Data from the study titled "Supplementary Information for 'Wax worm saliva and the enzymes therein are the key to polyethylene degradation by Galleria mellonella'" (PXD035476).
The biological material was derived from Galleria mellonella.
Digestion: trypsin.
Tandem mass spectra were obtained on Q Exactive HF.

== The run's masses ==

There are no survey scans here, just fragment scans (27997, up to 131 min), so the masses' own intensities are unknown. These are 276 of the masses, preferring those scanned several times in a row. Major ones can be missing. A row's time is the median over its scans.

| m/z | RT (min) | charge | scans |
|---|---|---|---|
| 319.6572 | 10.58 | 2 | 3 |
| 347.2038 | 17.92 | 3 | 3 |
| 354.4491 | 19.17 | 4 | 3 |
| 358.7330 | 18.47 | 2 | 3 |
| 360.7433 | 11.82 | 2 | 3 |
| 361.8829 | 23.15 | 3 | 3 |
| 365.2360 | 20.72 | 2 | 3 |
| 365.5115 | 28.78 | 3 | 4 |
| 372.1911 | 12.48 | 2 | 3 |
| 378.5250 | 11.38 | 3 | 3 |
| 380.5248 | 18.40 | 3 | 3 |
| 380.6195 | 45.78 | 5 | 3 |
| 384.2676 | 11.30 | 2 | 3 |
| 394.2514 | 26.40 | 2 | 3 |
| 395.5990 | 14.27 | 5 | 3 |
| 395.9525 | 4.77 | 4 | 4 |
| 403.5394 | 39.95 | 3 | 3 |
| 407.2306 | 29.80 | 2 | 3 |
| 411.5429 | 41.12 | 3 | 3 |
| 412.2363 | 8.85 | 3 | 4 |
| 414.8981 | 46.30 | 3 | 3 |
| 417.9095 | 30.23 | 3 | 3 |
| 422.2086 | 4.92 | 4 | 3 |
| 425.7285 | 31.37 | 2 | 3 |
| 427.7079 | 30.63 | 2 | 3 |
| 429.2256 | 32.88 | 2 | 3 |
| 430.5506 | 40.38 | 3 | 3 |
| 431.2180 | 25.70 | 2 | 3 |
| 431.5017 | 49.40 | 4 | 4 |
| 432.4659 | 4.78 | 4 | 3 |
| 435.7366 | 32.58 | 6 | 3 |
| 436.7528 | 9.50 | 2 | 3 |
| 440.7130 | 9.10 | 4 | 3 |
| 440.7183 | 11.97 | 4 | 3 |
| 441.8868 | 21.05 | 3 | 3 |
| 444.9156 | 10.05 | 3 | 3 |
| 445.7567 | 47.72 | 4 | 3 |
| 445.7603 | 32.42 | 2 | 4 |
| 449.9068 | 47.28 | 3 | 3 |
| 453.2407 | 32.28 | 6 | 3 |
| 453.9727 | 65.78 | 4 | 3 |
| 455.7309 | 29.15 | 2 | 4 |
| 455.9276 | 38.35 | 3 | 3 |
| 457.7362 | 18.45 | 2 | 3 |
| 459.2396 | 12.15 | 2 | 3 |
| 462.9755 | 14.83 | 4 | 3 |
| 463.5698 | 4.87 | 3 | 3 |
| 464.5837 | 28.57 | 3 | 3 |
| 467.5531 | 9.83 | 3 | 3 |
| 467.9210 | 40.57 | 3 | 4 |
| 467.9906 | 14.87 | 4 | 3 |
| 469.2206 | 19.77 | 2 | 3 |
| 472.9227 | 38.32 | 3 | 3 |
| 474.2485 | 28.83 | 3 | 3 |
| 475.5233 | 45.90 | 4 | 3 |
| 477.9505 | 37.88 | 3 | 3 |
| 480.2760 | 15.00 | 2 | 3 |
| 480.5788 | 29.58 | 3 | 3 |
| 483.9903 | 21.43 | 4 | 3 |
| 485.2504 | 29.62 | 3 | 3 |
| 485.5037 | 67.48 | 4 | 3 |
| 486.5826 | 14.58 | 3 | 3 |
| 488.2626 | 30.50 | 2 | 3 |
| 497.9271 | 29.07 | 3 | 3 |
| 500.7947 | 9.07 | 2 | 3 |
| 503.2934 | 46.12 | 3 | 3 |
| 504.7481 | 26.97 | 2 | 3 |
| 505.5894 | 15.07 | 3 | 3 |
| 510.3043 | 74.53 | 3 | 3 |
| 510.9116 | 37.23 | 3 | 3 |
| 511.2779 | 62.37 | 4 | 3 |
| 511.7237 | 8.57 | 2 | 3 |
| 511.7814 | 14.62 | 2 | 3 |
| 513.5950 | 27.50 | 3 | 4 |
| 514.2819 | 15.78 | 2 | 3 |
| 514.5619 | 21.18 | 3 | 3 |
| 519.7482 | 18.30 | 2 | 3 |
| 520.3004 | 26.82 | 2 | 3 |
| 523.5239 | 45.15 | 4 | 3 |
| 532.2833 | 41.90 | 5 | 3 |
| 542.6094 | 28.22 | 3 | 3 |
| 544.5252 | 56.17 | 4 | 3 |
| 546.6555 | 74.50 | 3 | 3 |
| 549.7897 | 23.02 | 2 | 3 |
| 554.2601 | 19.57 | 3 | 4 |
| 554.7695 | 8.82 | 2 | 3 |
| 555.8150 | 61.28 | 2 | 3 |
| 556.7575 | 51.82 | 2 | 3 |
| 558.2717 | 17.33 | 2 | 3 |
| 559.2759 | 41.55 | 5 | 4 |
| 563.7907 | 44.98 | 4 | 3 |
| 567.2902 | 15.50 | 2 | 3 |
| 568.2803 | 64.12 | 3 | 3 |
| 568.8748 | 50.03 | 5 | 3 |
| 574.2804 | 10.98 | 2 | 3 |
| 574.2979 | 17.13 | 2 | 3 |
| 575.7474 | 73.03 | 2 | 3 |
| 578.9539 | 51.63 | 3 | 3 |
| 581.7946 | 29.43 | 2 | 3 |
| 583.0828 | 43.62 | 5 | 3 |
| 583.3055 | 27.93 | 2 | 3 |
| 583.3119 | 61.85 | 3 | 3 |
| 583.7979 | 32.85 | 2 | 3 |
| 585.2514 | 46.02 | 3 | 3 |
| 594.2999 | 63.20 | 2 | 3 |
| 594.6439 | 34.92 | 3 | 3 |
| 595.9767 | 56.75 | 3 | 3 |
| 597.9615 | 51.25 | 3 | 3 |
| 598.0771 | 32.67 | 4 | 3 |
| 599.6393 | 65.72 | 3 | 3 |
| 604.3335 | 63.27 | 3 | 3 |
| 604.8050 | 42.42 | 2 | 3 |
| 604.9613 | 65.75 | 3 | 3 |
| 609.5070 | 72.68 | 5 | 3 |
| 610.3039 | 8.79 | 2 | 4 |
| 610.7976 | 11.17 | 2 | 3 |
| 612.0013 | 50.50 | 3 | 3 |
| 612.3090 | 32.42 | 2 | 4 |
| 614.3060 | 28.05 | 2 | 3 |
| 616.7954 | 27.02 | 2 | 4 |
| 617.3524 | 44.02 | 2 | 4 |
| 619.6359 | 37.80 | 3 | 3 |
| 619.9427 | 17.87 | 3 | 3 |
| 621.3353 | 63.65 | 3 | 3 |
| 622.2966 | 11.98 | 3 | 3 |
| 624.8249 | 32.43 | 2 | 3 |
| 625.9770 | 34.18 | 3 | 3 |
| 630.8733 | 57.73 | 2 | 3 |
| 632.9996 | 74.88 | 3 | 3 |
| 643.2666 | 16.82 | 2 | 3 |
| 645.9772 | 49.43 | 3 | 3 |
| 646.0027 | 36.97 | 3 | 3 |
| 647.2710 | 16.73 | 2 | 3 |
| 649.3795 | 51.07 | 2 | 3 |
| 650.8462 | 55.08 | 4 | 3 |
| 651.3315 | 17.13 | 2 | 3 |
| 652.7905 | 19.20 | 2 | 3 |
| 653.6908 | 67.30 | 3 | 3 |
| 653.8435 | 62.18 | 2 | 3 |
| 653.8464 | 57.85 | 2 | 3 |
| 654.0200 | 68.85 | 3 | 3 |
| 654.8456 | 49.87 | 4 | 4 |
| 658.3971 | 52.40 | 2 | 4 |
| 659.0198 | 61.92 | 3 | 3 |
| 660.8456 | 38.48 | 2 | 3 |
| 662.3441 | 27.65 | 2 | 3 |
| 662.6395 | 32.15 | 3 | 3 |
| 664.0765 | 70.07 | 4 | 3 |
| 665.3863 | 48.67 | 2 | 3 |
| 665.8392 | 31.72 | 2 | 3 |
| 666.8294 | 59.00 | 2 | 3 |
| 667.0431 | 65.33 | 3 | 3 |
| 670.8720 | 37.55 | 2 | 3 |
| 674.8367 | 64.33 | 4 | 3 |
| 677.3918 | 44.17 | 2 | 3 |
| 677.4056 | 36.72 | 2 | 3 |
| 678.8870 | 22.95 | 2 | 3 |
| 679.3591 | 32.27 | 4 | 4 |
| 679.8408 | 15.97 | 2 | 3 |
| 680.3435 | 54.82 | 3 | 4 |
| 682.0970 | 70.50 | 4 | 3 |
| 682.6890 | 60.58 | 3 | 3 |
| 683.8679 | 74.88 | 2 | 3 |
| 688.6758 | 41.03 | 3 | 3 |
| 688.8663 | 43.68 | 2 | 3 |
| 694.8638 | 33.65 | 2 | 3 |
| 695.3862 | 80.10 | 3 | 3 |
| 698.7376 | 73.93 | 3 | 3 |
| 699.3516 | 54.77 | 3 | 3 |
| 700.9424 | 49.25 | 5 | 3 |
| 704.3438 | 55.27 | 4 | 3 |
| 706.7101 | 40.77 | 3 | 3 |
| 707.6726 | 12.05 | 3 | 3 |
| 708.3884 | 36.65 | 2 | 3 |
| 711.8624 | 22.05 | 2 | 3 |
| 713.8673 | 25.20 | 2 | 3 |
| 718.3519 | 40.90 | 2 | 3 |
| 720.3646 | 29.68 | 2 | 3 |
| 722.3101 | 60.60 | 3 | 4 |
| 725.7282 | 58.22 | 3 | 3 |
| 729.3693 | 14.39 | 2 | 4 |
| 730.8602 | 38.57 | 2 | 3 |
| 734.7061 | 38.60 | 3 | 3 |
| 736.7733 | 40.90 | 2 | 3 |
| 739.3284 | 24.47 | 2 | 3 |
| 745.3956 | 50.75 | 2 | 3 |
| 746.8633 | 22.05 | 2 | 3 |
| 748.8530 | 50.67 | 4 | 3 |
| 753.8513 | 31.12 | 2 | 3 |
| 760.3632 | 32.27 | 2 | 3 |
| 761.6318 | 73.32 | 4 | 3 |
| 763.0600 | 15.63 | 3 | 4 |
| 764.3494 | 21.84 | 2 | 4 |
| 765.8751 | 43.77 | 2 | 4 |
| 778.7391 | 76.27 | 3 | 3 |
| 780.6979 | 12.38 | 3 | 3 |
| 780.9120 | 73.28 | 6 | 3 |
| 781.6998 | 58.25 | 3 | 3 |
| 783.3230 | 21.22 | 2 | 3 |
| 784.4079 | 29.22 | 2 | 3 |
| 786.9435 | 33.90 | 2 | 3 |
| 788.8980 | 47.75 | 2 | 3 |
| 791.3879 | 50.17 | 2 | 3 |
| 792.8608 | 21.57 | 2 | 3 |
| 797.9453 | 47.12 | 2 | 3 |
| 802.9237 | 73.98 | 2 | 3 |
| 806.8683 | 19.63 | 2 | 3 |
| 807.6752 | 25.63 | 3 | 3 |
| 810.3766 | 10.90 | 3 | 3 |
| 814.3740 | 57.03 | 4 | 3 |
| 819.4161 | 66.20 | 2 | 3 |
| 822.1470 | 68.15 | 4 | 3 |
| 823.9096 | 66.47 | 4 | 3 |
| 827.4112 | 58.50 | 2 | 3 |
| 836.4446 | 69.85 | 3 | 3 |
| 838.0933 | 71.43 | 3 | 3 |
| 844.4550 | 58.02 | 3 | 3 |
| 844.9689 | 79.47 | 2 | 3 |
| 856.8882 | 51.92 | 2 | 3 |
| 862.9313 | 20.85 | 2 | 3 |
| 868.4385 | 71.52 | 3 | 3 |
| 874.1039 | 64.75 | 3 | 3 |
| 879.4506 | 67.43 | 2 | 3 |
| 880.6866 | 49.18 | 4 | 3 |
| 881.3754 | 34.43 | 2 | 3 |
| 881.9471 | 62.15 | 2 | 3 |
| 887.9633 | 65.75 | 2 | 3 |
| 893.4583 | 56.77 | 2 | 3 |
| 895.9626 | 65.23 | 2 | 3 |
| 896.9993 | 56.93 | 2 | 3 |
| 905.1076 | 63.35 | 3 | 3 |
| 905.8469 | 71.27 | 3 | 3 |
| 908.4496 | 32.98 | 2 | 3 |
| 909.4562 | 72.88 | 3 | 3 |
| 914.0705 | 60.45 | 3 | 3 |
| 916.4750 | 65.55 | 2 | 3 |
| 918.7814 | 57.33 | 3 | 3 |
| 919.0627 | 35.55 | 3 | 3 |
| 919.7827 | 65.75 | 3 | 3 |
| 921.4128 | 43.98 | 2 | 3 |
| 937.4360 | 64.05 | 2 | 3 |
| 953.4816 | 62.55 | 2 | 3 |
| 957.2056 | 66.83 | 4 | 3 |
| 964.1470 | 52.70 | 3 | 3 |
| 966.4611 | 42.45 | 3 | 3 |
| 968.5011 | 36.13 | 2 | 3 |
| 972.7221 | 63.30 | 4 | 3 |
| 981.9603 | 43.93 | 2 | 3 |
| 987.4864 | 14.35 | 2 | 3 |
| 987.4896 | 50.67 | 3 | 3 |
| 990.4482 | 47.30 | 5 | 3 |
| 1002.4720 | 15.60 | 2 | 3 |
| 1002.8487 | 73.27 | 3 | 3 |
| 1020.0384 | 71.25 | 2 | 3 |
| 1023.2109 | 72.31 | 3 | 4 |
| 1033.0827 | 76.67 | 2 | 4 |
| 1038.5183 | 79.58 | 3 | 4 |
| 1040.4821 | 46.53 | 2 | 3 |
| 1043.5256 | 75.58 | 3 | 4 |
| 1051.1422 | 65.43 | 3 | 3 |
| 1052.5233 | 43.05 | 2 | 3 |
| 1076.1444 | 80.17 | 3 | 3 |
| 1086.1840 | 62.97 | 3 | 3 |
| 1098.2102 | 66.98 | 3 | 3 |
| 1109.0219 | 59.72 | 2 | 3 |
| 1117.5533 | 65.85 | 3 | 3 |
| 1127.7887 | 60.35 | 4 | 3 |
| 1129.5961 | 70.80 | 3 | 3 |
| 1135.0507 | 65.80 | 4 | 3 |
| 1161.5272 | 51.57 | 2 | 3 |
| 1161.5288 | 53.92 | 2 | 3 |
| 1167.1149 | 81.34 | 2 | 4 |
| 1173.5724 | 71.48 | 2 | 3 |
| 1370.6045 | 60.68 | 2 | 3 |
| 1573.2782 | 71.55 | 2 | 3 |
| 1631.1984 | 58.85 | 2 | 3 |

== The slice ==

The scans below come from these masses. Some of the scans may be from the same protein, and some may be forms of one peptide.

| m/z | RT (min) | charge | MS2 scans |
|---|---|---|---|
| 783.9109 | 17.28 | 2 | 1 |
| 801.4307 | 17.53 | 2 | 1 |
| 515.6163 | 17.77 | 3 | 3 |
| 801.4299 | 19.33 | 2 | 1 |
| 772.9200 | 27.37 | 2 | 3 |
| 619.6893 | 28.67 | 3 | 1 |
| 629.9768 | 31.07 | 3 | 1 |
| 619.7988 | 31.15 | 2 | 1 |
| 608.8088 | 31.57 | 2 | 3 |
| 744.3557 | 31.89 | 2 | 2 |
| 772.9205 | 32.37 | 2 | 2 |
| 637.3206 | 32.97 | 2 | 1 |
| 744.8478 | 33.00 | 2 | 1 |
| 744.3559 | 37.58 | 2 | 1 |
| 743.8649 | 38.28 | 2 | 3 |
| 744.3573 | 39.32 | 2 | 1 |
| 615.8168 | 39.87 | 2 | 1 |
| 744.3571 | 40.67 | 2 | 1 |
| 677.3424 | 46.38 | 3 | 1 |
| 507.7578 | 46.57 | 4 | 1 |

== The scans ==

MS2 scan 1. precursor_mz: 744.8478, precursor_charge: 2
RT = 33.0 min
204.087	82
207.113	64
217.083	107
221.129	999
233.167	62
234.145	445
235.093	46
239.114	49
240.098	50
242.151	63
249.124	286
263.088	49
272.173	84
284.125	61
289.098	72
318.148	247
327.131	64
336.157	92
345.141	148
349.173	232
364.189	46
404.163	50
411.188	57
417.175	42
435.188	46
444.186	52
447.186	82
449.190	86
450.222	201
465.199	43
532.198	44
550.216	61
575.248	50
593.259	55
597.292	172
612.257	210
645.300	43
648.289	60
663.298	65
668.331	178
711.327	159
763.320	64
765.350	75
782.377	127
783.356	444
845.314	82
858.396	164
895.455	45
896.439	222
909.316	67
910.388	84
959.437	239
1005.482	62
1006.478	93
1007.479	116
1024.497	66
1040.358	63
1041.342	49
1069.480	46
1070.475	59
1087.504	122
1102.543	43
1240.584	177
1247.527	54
Annotation: 234.145 y2; 349.173 y3; 450.222 y4; 597.292 y5; 668.331 y6; 783.356 y7; 896.439 y8; 1024.497 y9; 1240.584 y11; 249.124 b2; 336.157 b3; 465.199 b4; 593.259 b5; 765.350 y7-H2O; 1006.478 y9-H2O; 1007.479 y9-NH3; 318.148 b3-H2O; 447.186 b4-H2O; 575.248 b5-H2O; 221.129 a2; 217.083 internal SE; 242.151 internal QL; 327.131 internal SEQ-H2O; 345.141 internal SEQ; 435.188 internal N(+0.98)AFT
Suggested sequence: TFSEQLN(+0.98)AFTN(+0.98)SK
Match confidence: very high
Source protein: Apolipophorin-3 (P80703)

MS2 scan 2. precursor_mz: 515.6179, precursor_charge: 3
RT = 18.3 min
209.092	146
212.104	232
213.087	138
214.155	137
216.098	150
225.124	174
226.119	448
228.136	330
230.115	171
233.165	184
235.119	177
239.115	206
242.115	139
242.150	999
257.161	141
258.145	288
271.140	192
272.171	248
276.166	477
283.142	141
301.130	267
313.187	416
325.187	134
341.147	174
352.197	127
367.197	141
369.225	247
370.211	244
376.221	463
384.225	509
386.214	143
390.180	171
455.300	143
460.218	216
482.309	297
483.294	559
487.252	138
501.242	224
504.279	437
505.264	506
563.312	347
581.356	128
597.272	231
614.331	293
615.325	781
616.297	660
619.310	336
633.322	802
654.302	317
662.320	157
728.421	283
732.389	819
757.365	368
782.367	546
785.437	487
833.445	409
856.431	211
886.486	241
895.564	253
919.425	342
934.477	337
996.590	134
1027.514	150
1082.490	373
Annotation: 376.221 y3; 505.264 y4; 633.322 y5; 732.389 y6; 833.445 y7; 934.477 y8; 242.150 b2; 313.187 b3; 384.225 b4; 483.294 b5; 257.161 y2-H2O; 258.145 y2-NH3; 487.252 y4-H2O; 616.297 y5-NH3; 225.124 b2-NH3; 367.197 b4-NH3; 214.155 a2; 455.300 a5; 271.140 internal QAA; 370.211 internal QAAV
Suggested sequence: LQAAVQTTVQETQK
Match confidence: very high
Source protein: a variant or close relative of Apolipophorin-3 (P80703)

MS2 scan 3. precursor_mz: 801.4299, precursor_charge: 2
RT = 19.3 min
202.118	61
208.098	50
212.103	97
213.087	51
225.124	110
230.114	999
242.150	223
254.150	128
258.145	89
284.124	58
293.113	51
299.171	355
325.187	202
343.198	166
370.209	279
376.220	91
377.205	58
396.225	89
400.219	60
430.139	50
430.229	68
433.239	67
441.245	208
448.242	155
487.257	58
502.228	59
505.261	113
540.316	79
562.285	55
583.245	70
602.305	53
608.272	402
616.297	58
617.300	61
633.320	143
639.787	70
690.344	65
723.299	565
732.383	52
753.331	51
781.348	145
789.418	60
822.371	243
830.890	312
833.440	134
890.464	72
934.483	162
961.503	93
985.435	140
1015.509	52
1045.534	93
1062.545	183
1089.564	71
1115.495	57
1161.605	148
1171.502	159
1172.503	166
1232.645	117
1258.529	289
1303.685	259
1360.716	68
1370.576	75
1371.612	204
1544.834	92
Compared with scan 2, this peptide measures about 57.01 Da heavier. Recurring here: that scan's y3, y4, y5, y6, y7 and y8. Moved by the same mass: that scan's b2 to 299.171, b3 to 370.209, b4 to 441.245, b5 to 540.316.
Annotation: 376.220 y3; 505.261 y4; 633.320 y5; 732.383 y6; 833.440 y7; 934.483 y8; 1062.545 y9; 1161.605 y10; 1232.645 y11; 1303.685 y12; 299.171 b2; 370.209 b3; 441.245 b4; 540.316 b5; 258.145 y2-NH3; 616.297 y5-NH3; 242.150 internal AAV; 400.219 internal AVQT; 430.229 internal VQTT
Suggested sequence: (+57.02)-LQAAVQTTVQETQK
Match confidence: moderate
Source protein: a variant or close relative of Apolipophorin-3 (P80703), if the peptide is right

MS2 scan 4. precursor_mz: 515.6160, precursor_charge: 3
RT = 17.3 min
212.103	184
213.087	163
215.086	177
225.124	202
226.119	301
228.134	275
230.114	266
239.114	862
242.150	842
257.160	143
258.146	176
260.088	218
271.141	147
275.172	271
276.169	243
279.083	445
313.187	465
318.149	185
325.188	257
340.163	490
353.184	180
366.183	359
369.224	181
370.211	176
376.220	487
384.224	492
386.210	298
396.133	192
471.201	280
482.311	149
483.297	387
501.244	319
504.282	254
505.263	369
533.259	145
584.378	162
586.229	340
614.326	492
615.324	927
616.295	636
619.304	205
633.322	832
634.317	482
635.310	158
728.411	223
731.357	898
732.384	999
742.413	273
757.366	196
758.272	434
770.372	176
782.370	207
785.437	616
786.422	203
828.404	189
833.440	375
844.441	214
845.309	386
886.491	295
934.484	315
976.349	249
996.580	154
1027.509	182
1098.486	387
Same precursor as scan 2. Recurring here: that scan's b4, b5, y3, y4, y5, y6, y7 and y8.
Annotation: 275.172 y2; 376.220 y3; 505.263 y4; 633.322 y5; 732.384 y6; 833.440 y7; 934.484 y8; 242.150 b2; 313.187 b3; 384.224 b4; 483.297 b5; 257.160 y2-H2O; 258.146 y2-NH3; 616.295 y5-NH3; 225.124 b2-NH3; 271.141 internal QAA; 370.211 internal QAAV
Suggested sequence: LQAAVQTTVQETQK
Match confidence: very high
Source protein: a variant or close relative of Apolipophorin-3 (P80703)

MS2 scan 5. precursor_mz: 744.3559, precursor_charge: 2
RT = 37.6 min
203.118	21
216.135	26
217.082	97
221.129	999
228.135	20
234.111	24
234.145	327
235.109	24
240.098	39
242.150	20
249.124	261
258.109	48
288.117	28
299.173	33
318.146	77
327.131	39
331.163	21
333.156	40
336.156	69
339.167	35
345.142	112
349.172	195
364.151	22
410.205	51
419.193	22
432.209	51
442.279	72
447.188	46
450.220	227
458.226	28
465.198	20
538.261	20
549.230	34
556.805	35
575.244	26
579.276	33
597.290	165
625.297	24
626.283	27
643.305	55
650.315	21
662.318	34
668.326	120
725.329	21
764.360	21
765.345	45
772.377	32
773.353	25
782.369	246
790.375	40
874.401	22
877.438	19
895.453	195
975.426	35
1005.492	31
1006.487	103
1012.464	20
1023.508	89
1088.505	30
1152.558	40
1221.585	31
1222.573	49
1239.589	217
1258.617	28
Against scan 1, the neutral mass is about 0.98 Da lighter. Recurring here: scan 1's b2, b3, b4, y2, y3, y4, y5 and y6. Shifted by that mass: that scan's y7 to 782.369, y8 to 895.453, y9 to 1023.508, y11 to 1239.589.
Annotation: 234.145 y2; 349.172 y3; 450.220 y4; 597.290 y5; 668.326 y6; 782.369 y7; 895.453 y8; 1023.508 y9; 1152.558 y10; 1239.589 y11; 249.124 b2; 336.156 b3; 465.198 b4; 216.135 y2-H2O; 331.163 y3-H2O; 432.209 y4-H2O; 579.276 y5-H2O; 650.315 y6-H2O; 764.360 y7-H2O; 765.345 y7-NH3; 877.438 y8-H2O; 1006.487 y9-NH3; 1221.585 y11-H2O; 318.146 b3-H2O; 447.188 b4-H2O; 575.244 b5-H2O; 874.401 b8-NH3; 221.129 a2; 217.082 internal SE; 228.135 internal LN; 235.109 internal FS; 240.098 internal EQ-H2O; 242.150 internal QL; 258.109 internal EQ; 299.173 internal LNA; 327.131 internal SEQ-H2O; 333.156 internal NAF; 345.142 internal SEQ; 364.151 internal FSE; 458.226 internal SEQL
Suggested sequence: TFSEQLNAFTN(+0.98)SK
Match confidence: very high
Source protein: Apolipophorin-3 (P80703)

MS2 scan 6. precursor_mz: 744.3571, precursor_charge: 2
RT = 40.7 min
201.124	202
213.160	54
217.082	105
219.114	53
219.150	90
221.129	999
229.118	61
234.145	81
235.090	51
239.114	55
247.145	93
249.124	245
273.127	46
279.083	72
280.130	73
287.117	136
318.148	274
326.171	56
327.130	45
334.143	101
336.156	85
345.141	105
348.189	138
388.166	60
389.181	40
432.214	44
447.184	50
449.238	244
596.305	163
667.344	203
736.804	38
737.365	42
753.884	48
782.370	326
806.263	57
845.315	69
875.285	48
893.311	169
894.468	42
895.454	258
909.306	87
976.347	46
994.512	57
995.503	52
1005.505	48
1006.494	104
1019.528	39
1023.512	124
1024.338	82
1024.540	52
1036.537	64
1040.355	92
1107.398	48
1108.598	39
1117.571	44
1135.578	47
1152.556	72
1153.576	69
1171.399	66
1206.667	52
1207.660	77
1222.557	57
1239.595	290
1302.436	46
The same precursor as scan 5, but 3 min later. A modification may sit on another residue here, which would move the fragments between the two sites. Shared peaks include scan 5's b2, b3, y2, y7, y8, y9, y10 and y11.
Annotation: 234.145 y2; 348.189 y3; 449.238 y4; 596.305 y5; 667.344 y6; 782.370 y7; 895.454 y8; 1023.512 y9; 1152.556 y10; 1239.595 y11; 249.124 b2; 336.156 b3; 432.214 y4-NH3; 1005.505 y9-H2O; 1006.494 y9-NH3; 1222.557 y11-NH3; 318.148 b3-H2O; 447.184 b4-H2O; 221.129 a2; 201.124 internal LN(+0.98)-CO; 217.082 internal SE; 219.114 internal AF; 229.118 internal LN(+0.98); 327.130 internal SEQ-H2O; 334.143 internal N(+0.98)AF; 345.141 internal SEQ
Suggested sequence: TFSEQLN(+0.98)AFTNSK
Match confidence: very high
Source protein: Apolipophorin-3 (P80703)

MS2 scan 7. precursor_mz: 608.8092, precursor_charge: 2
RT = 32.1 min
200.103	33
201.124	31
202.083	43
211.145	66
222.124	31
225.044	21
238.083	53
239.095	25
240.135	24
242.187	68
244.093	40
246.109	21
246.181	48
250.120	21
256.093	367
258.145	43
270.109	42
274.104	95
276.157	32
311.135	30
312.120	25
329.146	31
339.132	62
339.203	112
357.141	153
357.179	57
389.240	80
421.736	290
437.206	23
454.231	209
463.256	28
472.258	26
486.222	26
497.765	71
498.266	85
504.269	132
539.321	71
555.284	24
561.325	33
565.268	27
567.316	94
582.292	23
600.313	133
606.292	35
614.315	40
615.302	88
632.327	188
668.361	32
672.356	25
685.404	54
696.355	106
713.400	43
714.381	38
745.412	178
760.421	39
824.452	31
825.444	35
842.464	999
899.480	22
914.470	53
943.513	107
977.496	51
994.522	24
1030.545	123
Annotation: 276.157 y2; 389.240 y3; 504.269 y4; 632.327 y5; 745.412 y6; 842.464 y7; 421.736 y7(2+); 943.513 y8; 472.258 y8(2+); 1030.545 y9; 274.104 b3; 258.145 y2-H2O; 614.315 y5-H2O; 615.302 y5-NH3; 824.452 y7-H2O; 825.444 y7-NH3; 463.256 y8-H2O(2+); 256.093 b3-H2O; 357.141 b4-H2O; 246.109 a3; 211.145 internal PL; 244.093 internal QD; 339.203 internal PLQ; 357.179 internal LQD; 454.231 internal PLQD; 486.222 internal QDLE; 567.316 internal PLQDL; 696.355 internal PLQDLE
Suggested sequence: DASTPLQDLEK
Match confidence: very high
Source protein: Apolipophorin-3 (P80703)

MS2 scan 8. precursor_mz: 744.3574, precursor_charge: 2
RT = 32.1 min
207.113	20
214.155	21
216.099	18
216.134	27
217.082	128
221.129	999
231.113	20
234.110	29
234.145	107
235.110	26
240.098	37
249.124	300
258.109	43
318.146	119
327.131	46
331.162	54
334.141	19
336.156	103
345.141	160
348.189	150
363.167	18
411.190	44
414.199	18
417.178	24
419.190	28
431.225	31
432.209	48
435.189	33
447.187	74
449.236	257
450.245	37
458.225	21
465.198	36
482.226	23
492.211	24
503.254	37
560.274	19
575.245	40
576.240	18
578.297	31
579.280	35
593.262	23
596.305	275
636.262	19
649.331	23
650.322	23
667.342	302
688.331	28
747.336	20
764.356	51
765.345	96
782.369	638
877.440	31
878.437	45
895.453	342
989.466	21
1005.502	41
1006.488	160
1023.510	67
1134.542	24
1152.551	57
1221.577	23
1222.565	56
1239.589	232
The same precursor as scan 6, but 9 min earlier. The peaks in common include that scan's y4, y5, y6, y7, y8, y9, y10 and y11.
Annotation: 234.145 y2; 348.189 y3; 449.236 y4; 596.305 y5; 667.342 y6; 782.369 y7; 895.453 y8; 1023.510 y9; 1152.551 y10; 1239.589 y11; 249.124 b2; 336.156 b3; 465.198 b4; 593.262 b5; 216.134 y2-H2O; 331.162 y3-NH3; 431.225 y4-H2O; 432.209 y4-NH3; 578.297 y5-H2O; 579.280 y5-NH3; 649.331 y6-H2O; 650.322 y6-NH3; 764.356 y7-H2O; 765.345 y7-NH3; 877.440 y8-H2O; 1005.502 y9-H2O; 1006.488 y9-NH3; 503.254 y9-H2O(2+); 1134.542 y10-H2O; 1221.577 y11-H2O; 1222.565 y11-NH3; 231.113 b2-H2O; 318.146 b3-H2O; 447.187 b4-H2O; 575.245 b5-H2O; 688.331 b6-H2O; 221.129 a2; 207.113 internal FS-CO; 216.099 internal TN; 217.082 internal SE; 235.110 internal FS; 240.098 internal EQ-H2O; 258.109 internal EQ; 327.131 internal SEQ-H2O; 334.141 internal N(+0.98)AF; 345.141 internal SEQ; 363.167 internal FTN; 435.189 internal N(+0.98)AFT; 458.225 internal SEQL; 492.211 internal FSEQ
Suggested sequence: TFSEQLN(+0.98)AFTNSK
Match confidence: very high
Source protein: Apolipophorin-3 (P80703)

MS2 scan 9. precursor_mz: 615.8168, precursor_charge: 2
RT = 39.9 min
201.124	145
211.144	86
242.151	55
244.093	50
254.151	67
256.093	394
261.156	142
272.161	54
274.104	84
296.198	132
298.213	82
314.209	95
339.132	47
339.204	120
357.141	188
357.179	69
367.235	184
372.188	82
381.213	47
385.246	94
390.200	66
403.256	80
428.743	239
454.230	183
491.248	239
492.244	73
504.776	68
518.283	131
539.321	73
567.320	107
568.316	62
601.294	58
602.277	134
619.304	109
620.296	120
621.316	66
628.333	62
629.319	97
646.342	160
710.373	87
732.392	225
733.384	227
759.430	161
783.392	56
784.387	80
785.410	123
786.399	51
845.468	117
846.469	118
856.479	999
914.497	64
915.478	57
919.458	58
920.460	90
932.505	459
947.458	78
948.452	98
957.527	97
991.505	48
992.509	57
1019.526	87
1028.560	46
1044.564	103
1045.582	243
Compared with scan 7, this peptide measures about 14.02 Da heavier. The peaks in common include that scan's b3. Moved by the same mass: scan 7's y3 to 403.256, y4 to 518.283, y5 to 646.342, y6 to 759.430, y7 to 856.479.
Annotation: 403.256 y3; 518.283 y4; 646.342 y5; 759.430 y6; 856.479 y7; 428.743 y7(2+); 957.527 y8; 1044.564 y9; 274.104 b3; 272.161 y2-H2O; 385.246 y3-H2O; 628.333 y5-H2O; 629.319 y5-NH3; 256.093 b3-H2O; 357.141 b4-H2O; 339.204 internal PLQ; 357.179 internal LQD; 454.230 internal PLQD; 710.373 internal PLQDLE(+14.02)
Suggested sequence: DASTPLQDLE(+14.02)K
Match confidence: high
Source protein: Apolipophorin-3 (P80703)

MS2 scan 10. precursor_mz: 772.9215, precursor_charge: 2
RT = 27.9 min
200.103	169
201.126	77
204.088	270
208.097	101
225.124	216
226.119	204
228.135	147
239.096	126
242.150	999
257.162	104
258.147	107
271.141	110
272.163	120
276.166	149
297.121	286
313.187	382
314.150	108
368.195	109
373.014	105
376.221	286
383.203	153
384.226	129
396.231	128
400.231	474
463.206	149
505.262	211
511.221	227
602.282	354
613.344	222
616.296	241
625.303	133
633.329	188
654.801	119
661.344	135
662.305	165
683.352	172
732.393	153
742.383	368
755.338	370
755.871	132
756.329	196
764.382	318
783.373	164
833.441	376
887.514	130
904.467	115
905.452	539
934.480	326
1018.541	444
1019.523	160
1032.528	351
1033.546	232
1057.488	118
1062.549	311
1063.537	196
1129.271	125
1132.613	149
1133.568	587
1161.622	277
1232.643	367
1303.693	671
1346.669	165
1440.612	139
Same neutral mass as scan 4, at another charge, but 11 min later. Recurring here: scan 4's b3, b4, y3, y4, y5, y6, y7 and y8.
Annotation: 376.221 y3; 505.262 y4; 633.329 y5; 732.393 y6; 833.441 y7; 934.480 y8; 1062.549 y9; 1161.622 y10; 1232.643 y11; 1303.693 y12; 242.150 b2; 313.187 b3; 384.226 b4; 257.162 y2-H2O; 258.147 y2-NH3; 616.296 y5-NH3; 225.124 b2-NH3; 271.141 internal QAA
Suggested sequence: LQAAVQTTVQETQK
Match confidence: very high
Source protein: a variant or close relative of Apolipophorin-3 (P80703)

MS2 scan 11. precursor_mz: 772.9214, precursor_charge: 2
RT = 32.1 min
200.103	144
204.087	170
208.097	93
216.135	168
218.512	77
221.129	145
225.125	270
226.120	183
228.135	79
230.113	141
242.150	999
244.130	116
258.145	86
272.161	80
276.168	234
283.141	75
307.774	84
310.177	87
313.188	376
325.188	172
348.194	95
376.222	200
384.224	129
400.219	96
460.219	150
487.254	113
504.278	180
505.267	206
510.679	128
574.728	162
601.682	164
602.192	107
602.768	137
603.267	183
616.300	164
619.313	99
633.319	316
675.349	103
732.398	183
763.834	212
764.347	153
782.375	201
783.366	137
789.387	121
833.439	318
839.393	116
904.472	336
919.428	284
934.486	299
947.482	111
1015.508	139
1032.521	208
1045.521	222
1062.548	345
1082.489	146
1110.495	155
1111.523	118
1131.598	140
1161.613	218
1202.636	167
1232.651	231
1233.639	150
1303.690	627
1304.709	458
The same precursor as scan 10, but 4 min later. Shared peaks include scan 10's y5, y6, y7, y8, y9, y10, y11 and y12.
Annotation: 376.222 y3; 505.267 y4; 633.319 y5; 732.398 y6; 833.439 y7; 934.486 y8; 1062.548 y9; 1161.613 y10; 1232.651 y11; 1303.690 y12; 242.150 b2; 313.188 b3; 384.224 b4; 258.145 y2-NH3; 487.254 y4-H2O; 616.300 y5-NH3; 1045.521 y9-NH3; 225.125 b2-NH3; 200.103 internal QA; 228.135 internal VQ; 230.113 internal QT; 400.219 internal AVQT
Suggested sequence: LQAAVQTTVQETQK
Match confidence: very high
Source protein: a variant or close relative of Apolipophorin-3 (P80703)

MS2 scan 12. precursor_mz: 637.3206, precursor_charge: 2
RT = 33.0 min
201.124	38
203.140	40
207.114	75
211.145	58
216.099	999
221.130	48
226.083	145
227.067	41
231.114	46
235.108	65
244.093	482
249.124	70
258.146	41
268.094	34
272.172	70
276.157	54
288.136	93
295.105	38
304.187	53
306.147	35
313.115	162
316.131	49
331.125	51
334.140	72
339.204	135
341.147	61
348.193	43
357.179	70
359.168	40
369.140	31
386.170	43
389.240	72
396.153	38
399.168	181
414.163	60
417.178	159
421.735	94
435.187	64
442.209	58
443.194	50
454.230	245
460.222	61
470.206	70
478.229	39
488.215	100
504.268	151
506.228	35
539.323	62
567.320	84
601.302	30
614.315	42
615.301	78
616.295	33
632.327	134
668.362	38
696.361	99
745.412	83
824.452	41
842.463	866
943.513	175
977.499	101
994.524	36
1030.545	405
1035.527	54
Annotation: 276.157 y2; 389.240 y3; 504.268 y4; 632.327 y5; 745.412 y6; 842.463 y7; 421.735 y7(2+); 943.513 y8; 1030.545 y9; 244.093 b2; 331.125 b3; 258.146 y2-H2O; 614.315 y5-H2O; 615.301 y5-NH3; 824.452 y7-H2O; 226.083 b2-H2O; 313.115 b3-H2O; 414.163 b4-H2O; 216.099 a2; 211.145 internal PL; 339.204 internal PLQ; 357.179 internal LQD; 454.230 internal PLQD; 696.361 internal PLQDLE
Suggested sequence: (+57.02)-DASTPLQDLEK
Match confidence: low
Lower-ranked matches: D(+57.02)ASTPLQDLEK (very low)
Too few site-determining ions to place the modification firmly.
Source protein: Apolipophorin-3 (P80703), if the peptide is right

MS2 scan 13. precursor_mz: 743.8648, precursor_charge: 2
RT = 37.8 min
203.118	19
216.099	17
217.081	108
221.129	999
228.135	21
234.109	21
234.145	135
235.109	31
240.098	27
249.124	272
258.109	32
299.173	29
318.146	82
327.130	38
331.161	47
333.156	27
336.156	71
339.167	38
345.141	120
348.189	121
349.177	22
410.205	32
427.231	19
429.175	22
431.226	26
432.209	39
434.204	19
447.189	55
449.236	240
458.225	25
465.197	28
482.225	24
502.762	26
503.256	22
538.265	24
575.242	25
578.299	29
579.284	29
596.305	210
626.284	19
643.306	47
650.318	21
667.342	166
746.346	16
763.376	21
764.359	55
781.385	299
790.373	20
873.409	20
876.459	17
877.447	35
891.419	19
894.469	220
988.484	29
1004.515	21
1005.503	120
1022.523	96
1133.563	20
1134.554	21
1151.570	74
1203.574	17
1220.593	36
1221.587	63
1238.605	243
Against scan 5, the neutral mass is about 0.98 Da lighter. The peaks in common include scan 5's b2, b3, b4 and y2. Moved by the same mass: scan 5's y3 to 348.189, y4 to 449.236, y5 to 596.305, y6 to 667.342, y7 to 781.385.
Annotation: 234.145 y2; 348.189 y3; 449.236 y4; 596.305 y5; 667.342 y6; 781.385 y7; 894.469 y8; 1022.523 y9; 1151.570 y10; 1238.605 y11; 249.124 b2; 336.156 b3; 465.197 b4; 891.419 b8; 331.161 y3-NH3; 431.226 y4-H2O; 432.209 y4-NH3; 578.299 y5-H2O; 579.284 y5-NH3; 650.318 y6-NH3; 763.376 y7-H2O; 764.359 y7-NH3; 876.459 y8-H2O; 877.447 y8-NH3; 1004.515 y9-H2O; 1005.503 y9-NH3; 502.762 y9-H2O(2+); 503.256 y9-NH3(2+); 1133.563 y10-H2O; 1134.554 y10-NH3; 1220.593 y11-H2O; 1221.587 y11-NH3; 318.146 b3-H2O; 447.189 b4-H2O; 575.242 b5-H2O; 873.409 b8-H2O; 221.129 a2; 216.099 internal TN; 217.081 internal SE; 228.135 internal LN; 235.109 internal FS; 240.098 internal EQ-H2O; 258.109 internal EQ; 299.173 internal LNA; 327.130 internal SEQ-H2O; 333.156 internal NAF; 345.141 internal SEQ; 427.231 internal QLNA; 434.204 internal NAFT; 458.225 internal SEQL
Suggested sequence: TFSEQLNAFTNSK
Match confidence: very high
Source protein: Apolipophorin-3 (P80703)

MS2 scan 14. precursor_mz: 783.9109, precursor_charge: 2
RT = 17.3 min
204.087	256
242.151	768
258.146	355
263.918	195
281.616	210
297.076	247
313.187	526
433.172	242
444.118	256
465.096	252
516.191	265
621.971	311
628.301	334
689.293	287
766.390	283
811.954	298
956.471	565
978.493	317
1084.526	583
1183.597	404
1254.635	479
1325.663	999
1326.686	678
Annotation: 956.471 y8; 1084.526 y9; 1183.597 y10; 1254.635 y11; 1325.663 y12; 242.151 b2; 313.187 b3; 258.146 y2-NH3
Suggested sequence: LQAAVQTTVQETQK + a sodium ion in place of a proton (+21.982 Da) (site open)
Match confidence: low
Source protein: a variant or close relative of Apolipophorin-3 (P80703), if the peptide is right

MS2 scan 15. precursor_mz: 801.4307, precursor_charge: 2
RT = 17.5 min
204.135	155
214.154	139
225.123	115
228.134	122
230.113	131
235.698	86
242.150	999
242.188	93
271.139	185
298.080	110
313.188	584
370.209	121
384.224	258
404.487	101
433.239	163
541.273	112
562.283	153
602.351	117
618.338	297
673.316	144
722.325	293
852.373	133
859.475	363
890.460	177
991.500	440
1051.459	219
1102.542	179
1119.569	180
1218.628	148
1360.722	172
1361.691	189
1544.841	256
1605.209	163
Annotation: no assignments
Suggested sequence: not identified

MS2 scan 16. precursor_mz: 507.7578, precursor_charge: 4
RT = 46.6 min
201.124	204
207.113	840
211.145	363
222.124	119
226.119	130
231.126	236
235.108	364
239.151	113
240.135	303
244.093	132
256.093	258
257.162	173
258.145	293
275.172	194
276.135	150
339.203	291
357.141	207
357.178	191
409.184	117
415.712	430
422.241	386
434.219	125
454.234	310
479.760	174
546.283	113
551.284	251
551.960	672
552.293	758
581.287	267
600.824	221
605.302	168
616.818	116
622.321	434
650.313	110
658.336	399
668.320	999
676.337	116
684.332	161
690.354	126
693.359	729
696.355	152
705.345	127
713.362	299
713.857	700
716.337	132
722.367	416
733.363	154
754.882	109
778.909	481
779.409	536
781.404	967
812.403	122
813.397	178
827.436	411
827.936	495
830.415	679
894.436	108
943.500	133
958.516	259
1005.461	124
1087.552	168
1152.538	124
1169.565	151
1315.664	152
Compared with scan 7, this peptide measures about 811.40 Da heavier. Shifted by that mass, divided by the ion's charge: scan 7's y2 to 1087.552 (y9 here), y4 to 1315.664 (y11 here), y7(2+) to 827.436 (y14(2+) here).
Annotation: 275.172 y2; 422.241 y3; 551.284 y4; 622.321 y5; 693.359 y6; 830.415 y7; 415.712 y7(2+); 958.516 y8; 479.760 y8(2+); 1087.552 y9; 600.824 y10(2+); 1315.664 y11; 658.336 y11(2+); 722.367 y12(2+); 778.909 y13(2+); 827.436 y14(2+); 551.960 y14(3+); 257.162 y2-H2O; 258.145 y2-NH3; 676.337 y6-NH3; 812.403 y7-H2O; 813.397 y7-NH3; 713.362 y12-H2O(2+); 713.857 y12-NH3(2+); 256.093 b3-H2O; 357.141 b4-H2O; 211.145 internal PL; 244.093 internal QD; 276.135 internal FQ; 339.203 internal PLQ; 357.178 internal LQD; 409.184 internal HAAE; 454.234 internal PLQD; 696.355 internal PLQDLE; 552.293 y14(3+) M+1; 779.409 y13(2+) M+1; 827.936 y14(2+) M+1
Suggested sequence: DASTPLQDLEKHAAEFQK
Match confidence: very high
Source protein: Apolipophorin-3 (P80703)

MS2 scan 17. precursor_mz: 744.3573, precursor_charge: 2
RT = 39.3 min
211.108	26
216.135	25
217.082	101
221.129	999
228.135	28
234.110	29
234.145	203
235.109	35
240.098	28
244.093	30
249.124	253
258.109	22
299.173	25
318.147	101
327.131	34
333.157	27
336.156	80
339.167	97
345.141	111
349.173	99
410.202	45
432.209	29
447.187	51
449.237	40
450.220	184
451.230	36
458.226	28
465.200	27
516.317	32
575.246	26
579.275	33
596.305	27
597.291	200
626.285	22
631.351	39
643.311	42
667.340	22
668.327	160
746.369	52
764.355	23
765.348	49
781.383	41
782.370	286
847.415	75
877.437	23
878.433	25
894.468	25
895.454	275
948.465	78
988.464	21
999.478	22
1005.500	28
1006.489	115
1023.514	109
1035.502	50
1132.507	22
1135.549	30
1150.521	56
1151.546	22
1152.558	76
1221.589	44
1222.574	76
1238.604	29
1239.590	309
Same precursor as scan 8, but 7 min later. A modification may sit on another residue here, which would move the fragments between the two sites. Shared peaks include that scan's b3, b4, y2, y7, y8, y9, y10 and y11.
Annotation: 234.145 y2; 349.173 y3; 450.220 y4; 597.291 y5; 668.327 y6; 782.370 y7; 895.454 y8; 1023.514 y9; 1152.558 y10; 1239.590 y11; 249.124 b2; 336.156 b3; 465.200 b4; 216.135 y2-H2O; 432.209 y4-H2O; 579.275 y5-H2O; 764.355 y7-H2O; 765.348 y7-NH3; 877.437 y8-H2O; 878.433 y8-NH3; 1005.500 y9-H2O; 1006.489 y9-NH3; 1221.589 y11-H2O; 318.147 b3-H2O; 447.187 b4-H2O; 575.246 b5-H2O; 221.129 a2; 217.082 internal SE; 228.135 internal LN; 235.109 internal FS; 240.098 internal EQ-H2O; 258.109 internal EQ; 299.173 internal LNA; 327.131 internal SEQ-H2O; 333.157 internal NAF; 345.141 internal SEQ; 458.226 internal SEQL
Suggested sequence: TFSEQLNAFTN(+0.98)SK
Match confidence: very high
Source protein: Apolipophorin-3 (P80703)

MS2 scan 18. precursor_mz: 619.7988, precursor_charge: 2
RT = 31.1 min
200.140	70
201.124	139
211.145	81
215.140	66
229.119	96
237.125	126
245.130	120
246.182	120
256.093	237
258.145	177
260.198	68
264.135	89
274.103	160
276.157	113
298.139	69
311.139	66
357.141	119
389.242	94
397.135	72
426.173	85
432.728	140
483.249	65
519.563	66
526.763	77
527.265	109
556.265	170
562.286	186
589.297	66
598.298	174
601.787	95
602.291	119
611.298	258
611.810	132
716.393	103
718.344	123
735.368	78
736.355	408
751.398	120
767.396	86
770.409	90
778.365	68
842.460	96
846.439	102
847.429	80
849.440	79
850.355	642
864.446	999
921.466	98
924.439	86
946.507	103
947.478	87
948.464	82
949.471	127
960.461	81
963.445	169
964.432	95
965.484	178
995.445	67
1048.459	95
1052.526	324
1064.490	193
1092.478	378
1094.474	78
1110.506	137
Against scan 7, this peptide measures about 21.98 Da heavier. Recurring here: that scan's b3, y2 and y3. Shifted by that mass, divided by the ion's charge: scan 7's y6 to 767.396, y7 to 864.446, y7(2+) to 432.728, y8 to 965.484, y8(2+) to 483.249.
Annotation: 276.157 y2; 389.242 y3; 767.396 y6; 864.446 y7; 432.728 y7(2+); 965.484 y8; 483.249 y8(2+); 1052.526 y9; 526.763 y9(2+); 562.286 y10(2+); 274.103 b3; 850.355 b8; 963.445 b9; 1092.478 b10; 258.145 y2-H2O; 846.439 y7-H2O; 847.429 y7-NH3; 947.478 y8-H2O; 948.464 y8-NH3; 256.093 b3-H2O; 357.141 b4-H2O; 1064.490 a10; 211.145 internal PL; 589.297 internal PLQD(+21.98)L; 718.344 internal PLQD(+21.98)LE
Suggested sequence: DASTPLQDLEK with a sodium ion in place of a proton (+21.982 Da); the site is not settled
Match confidence: high
Source protein: Apolipophorin-3 (P80703)

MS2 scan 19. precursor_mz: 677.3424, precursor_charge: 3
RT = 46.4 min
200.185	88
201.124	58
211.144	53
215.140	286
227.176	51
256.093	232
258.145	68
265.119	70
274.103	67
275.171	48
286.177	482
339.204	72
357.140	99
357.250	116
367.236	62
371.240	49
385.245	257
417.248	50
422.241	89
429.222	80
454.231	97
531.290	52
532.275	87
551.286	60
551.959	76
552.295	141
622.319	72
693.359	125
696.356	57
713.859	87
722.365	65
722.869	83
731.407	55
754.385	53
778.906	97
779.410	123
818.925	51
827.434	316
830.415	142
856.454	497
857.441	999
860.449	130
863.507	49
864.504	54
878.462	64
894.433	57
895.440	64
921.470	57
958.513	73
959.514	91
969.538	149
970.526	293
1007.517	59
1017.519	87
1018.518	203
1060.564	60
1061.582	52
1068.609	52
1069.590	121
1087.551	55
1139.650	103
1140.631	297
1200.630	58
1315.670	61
Annotation: 275.171 y2; 422.241 y3; 551.286 y4; 622.319 y5; 693.359 y6; 830.415 y7; 958.513 y8; 1087.551 y9; 1200.630 y10; 1315.670 y11; 722.365 y12(2+); 778.906 y13(2+); 827.434 y14(2+); 921.470 y16(2+); 274.103 b3; 258.145 y2-NH3; 818.925 y14-NH3(2+); 256.093 b3-H2O; 357.140 b4-H2O; 339.204 internal PLQ; 454.231 internal PLQD; 696.356 internal PLQDLE; 552.295 y4 M+1; 722.869 y12(2+) M+1; 779.410 y13(2+) M+1; 959.514 y8 M+1
Suggested sequence: DASTPLQDLEKHAAEFQK as its M+2 isotope
Match confidence: very high
Source protein: Apolipophorin-3 (P80703)

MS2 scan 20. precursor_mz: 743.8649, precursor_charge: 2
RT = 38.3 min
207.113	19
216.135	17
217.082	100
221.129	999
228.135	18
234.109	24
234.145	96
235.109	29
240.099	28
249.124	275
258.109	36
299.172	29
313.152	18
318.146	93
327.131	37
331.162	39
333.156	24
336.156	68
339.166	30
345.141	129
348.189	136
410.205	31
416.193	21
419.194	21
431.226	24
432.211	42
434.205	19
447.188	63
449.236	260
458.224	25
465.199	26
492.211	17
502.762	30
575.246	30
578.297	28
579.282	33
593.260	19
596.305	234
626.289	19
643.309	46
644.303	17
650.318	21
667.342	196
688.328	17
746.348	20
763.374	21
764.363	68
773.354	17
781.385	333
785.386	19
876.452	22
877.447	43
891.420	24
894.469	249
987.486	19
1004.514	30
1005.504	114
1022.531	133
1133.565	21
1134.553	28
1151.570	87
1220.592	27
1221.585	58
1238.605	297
The same precursor as scan 13. The peaks in common include that scan's y4, y5, y6, y7, y8, y9, y10 and y11.
Annotation: 234.145 y2; 348.189 y3; 449.236 y4; 596.305 y5; 667.342 y6; 781.385 y7; 894.469 y8; 1022.531 y9; 1151.570 y10; 1238.605 y11; 249.124 b2; 336.156 b3; 465.199 b4; 593.260 b5; 891.420 b8; 216.135 y2-H2O; 331.162 y3-NH3; 431.226 y4-H2O; 432.211 y4-NH3; 578.297 y5-H2O; 579.282 y5-NH3; 650.318 y6-NH3; 763.374 y7-H2O; 764.363 y7-NH3; 876.452 y8-H2O; 877.447 y8-NH3; 1004.514 y9-H2O; 1005.504 y9-NH3; 502.762 y9-H2O(2+); 1133.565 y10-H2O; 1134.553 y10-NH3; 1220.592 y11-H2O; 1221.585 y11-NH3; 318.146 b3-H2O; 447.188 b4-H2O; 575.246 b5-H2O; 688.328 b6-H2O; 221.129 a2; 207.113 internal FS-CO; 217.082 internal SE; 228.135 internal LN; 235.109 internal FS; 240.099 internal EQ-H2O; 258.109 internal EQ; 299.172 internal LNA; 327.131 internal SEQ-H2O; 333.156 internal NAF; 345.141 internal SEQ; 434.205 internal NAFT; 458.224 internal SEQL; 492.211 internal FSEQ
Suggested sequence: TFSEQLNAFTNSK
Match confidence: very high
Source protein: Apolipophorin-3 (P80703)

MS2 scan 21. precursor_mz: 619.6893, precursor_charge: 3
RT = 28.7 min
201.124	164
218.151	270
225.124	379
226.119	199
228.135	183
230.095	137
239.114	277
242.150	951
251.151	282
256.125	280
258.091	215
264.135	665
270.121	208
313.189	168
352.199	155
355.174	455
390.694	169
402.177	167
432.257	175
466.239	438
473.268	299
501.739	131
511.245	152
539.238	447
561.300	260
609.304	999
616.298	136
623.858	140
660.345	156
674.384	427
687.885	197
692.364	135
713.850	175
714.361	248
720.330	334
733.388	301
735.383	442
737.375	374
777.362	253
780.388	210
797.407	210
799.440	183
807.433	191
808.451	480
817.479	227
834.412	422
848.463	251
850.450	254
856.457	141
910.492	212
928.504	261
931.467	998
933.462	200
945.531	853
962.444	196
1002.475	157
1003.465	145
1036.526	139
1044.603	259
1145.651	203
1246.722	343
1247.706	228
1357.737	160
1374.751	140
Compared with scan 2, the neutral mass is about 312.21 Da heavier. Recurring here: that scan's b2 and b3. Moved by the same mass: that scan's y4 to 817.479 (y7 here), y5 to 945.531 (y8 here), y6 to 1044.603 (y9 here), y7 to 1145.651 (y10 here).
Annotation: 218.151 y2; 817.479 y7; 945.531 y8; 473.268 y8(2+); 1044.603 y9; 1145.651 y10; 1246.722 y11; 623.858 y11(2+); 1374.751 y12; 687.885 y12(2+); 808.451 y15(2+); 242.150 b2; 313.189 b3; 201.124 y2-NH3; 928.504 y8-NH3; 1357.737 y12-NH3; 799.440 y15-H2O(2+); 225.124 b2-NH3
Suggested sequence: LQAAVQTTVQETQKLAK
Match confidence: very high
Source protein: a variant or close relative of Apolipophorin-3 (P80703)

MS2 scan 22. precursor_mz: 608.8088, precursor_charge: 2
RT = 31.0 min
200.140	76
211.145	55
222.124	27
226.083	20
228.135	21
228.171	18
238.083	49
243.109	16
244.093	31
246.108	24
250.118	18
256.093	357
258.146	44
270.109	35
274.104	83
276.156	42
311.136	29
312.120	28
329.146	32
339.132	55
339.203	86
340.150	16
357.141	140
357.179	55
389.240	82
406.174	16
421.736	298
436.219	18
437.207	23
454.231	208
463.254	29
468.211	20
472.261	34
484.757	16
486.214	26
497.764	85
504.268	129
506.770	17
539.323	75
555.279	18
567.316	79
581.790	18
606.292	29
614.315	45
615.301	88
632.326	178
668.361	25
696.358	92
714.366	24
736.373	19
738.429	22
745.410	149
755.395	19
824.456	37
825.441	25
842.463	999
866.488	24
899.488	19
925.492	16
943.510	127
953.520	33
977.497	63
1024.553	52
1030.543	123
Same precursor as scan 7. The peaks in common include that scan's y4, y5, y6, y7, y7(2+), y8, y8(2+) and y9.
Annotation: 276.156 y2; 389.240 y3; 504.268 y4; 632.326 y5; 745.410 y6; 842.463 y7; 421.736 y7(2+); 943.510 y8; 472.261 y8(2+); 1030.543 y9; 274.104 b3; 258.146 y2-H2O; 614.315 y5-H2O; 615.301 y5-NH3; 824.456 y7-H2O; 825.441 y7-NH3; 925.492 y8-H2O; 463.254 y8-H2O(2+); 506.770 y9-H2O(2+); 256.093 b3-H2O; 357.141 b4-H2O; 246.108 a3; 211.145 internal PL; 244.093 internal QD; 339.203 internal PLQ; 357.179 internal LQD; 454.231 internal PLQD; 567.316 internal PLQDL; 696.358 internal PLQDLE
Suggested sequence: DASTPLQDLEK
Match confidence: very high
Source protein: Apolipophorin-3 (P80703)
Likely co-fragmented peptide: NIYNQAVASGAGAAHIAAK (3+), giving 228.135 b2; 738.429 y8; 866.488 y10; 953.520 y11; 1024.553 y12

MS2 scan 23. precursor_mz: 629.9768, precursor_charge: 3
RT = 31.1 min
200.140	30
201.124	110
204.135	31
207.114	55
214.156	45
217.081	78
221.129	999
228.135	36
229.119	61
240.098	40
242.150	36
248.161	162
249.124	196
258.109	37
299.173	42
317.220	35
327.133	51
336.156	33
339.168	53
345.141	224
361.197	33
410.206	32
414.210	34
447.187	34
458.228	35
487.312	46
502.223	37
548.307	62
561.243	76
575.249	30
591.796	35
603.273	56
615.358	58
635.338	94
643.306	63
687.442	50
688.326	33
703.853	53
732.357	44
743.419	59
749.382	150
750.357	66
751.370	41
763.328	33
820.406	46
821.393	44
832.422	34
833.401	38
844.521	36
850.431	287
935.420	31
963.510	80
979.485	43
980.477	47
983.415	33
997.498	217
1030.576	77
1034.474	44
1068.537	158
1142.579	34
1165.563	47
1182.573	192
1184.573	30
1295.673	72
Relative to scan 20, this peptide measures about 401.19 Da heavier. Shared peaks include scan 20's b2 and b3. Shifted by that mass: that scan's y2 to 635.338 (y5 here), y3 to 749.382 (y6 here), y4 to 850.431 (y7 here), y5 to 997.498 (y8 here), y6 to 1068.537 (y9 here).
Annotation: 248.161 y2; 548.307 y4; 635.338 y5; 749.382 y6; 850.431 y7; 997.498 y8; 1068.537 y9; 1182.573 y10; 591.796 y10(2+); 1295.673 y11; 820.406 y14(2+); 249.124 b2; 336.156 b3; 732.357 y6-NH3; 832.422 y7-H2O; 833.401 y7-NH3; 979.485 y8-H2O; 980.477 y8-NH3; 1165.563 y10-NH3; 703.853 y12-NH3(2+); 447.187 b4-H2O; 575.249 b5-H2O; 688.326 b6-H2O; 221.129 a2; 200.140 internal LN-CO; 214.156 internal QL-CO; 217.081 internal SE; 228.135 internal LN; 240.098 internal EQ-H2O; 242.150 internal QL; 258.109 internal EQ; 299.173 internal LNA; 327.133 internal SEQ-H2O; 345.141 internal SEQ; 458.228 internal SEQL
Suggested sequence: TFSEQLNAFTNSK(+57.02)DTK
Match confidence: low
Lower-ranked matches: TFSEQLNAFTNSKD(+57.02)TK (very low)
Too few site-determining ions to place the modification firmly.
Source protein: Apolipophorin-3 (P80703), if the peptide is right

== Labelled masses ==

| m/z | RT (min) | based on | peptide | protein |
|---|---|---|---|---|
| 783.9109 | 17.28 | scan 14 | LQAAVQTTVQETQK with a sodium ion in place of a proton (+21.982 Da); the site is not settled (only a guess) | a variant or close relative of Apolipophorin-3 (P80703), if the peptide is right |
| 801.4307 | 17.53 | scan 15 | unknown | - |
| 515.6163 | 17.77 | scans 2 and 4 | LQAAVQTTVQETQK | a variant or close relative of Apolipophorin-3 (P80703) |
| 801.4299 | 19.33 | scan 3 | (+57.02)-LQAAVQTTVQETQK (uncertain) | a variant or close relative of Apolipophorin-3 (P80703), if the peptide is right |
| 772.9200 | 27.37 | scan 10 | LQAAVQTTVQETQK | a variant or close relative of Apolipophorin-3 (P80703) |
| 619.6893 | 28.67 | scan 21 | LQAAVQTTVQETQKLAK | a variant or close relative of Apolipophorin-3 (P80703) |
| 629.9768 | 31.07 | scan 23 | TFSEQLNAFTNSK(+57.02)DTK (uncertain) | Apolipophorin-3 (P80703), if the peptide is right |
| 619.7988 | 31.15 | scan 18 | DASTPLQDLEK with a sodium ion in place of a proton (+21.982 Da); the site is not settled | Apolipophorin-3 (P80703) |
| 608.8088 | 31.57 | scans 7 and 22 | DASTPLQDLEK | Apolipophorin-3 (P80703) |
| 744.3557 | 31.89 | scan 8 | TFSEQLN(+0.98)AFTNSK | Apolipophorin-3 (P80703) |
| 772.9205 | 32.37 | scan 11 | LQAAVQTTVQETQK | a variant or close relative of Apolipophorin-3 (P80703) |
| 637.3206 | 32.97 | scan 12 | (+57.02)-DASTPLQDLEK (only a guess) | Apolipophorin-3 (P80703), if the peptide is right |
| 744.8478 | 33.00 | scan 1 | TFSEQLN(+0.98)AFTN(+0.98)SK | Apolipophorin-3 (P80703) |
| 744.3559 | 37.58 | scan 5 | TFSEQLNAFTN(+0.98)SK | Apolipophorin-3 (P80703) |
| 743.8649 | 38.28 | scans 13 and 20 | TFSEQLNAFTNSK | Apolipophorin-3 (P80703) |
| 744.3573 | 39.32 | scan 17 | TFSEQLNAFTN(+0.98)SK | Apolipophorin-3 (P80703) |
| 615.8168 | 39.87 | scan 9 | DASTPLQDLE(+14.02)K | Apolipophorin-3 (P80703) |
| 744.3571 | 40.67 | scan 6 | TFSEQLN(+0.98)AFTNSK | Apolipophorin-3 (P80703) |
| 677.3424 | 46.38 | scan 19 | DASTPLQDLEKHAAEFQK as its M+2 isotope | Apolipophorin-3 (P80703) |
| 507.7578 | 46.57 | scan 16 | DASTPLQDLEKHAAEFQK | Apolipophorin-3 (P80703) |

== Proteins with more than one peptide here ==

- Scans 1, 2, 4, 5, 6, 7, 8, 9, 10, 11, 13, 16, 17, 18, 19, 20, 21 and 22: 5 peptides of Apolipophorin-3 (P80703) or of its close relatives. Scans 3, 12, 14 and 23 may belong here too.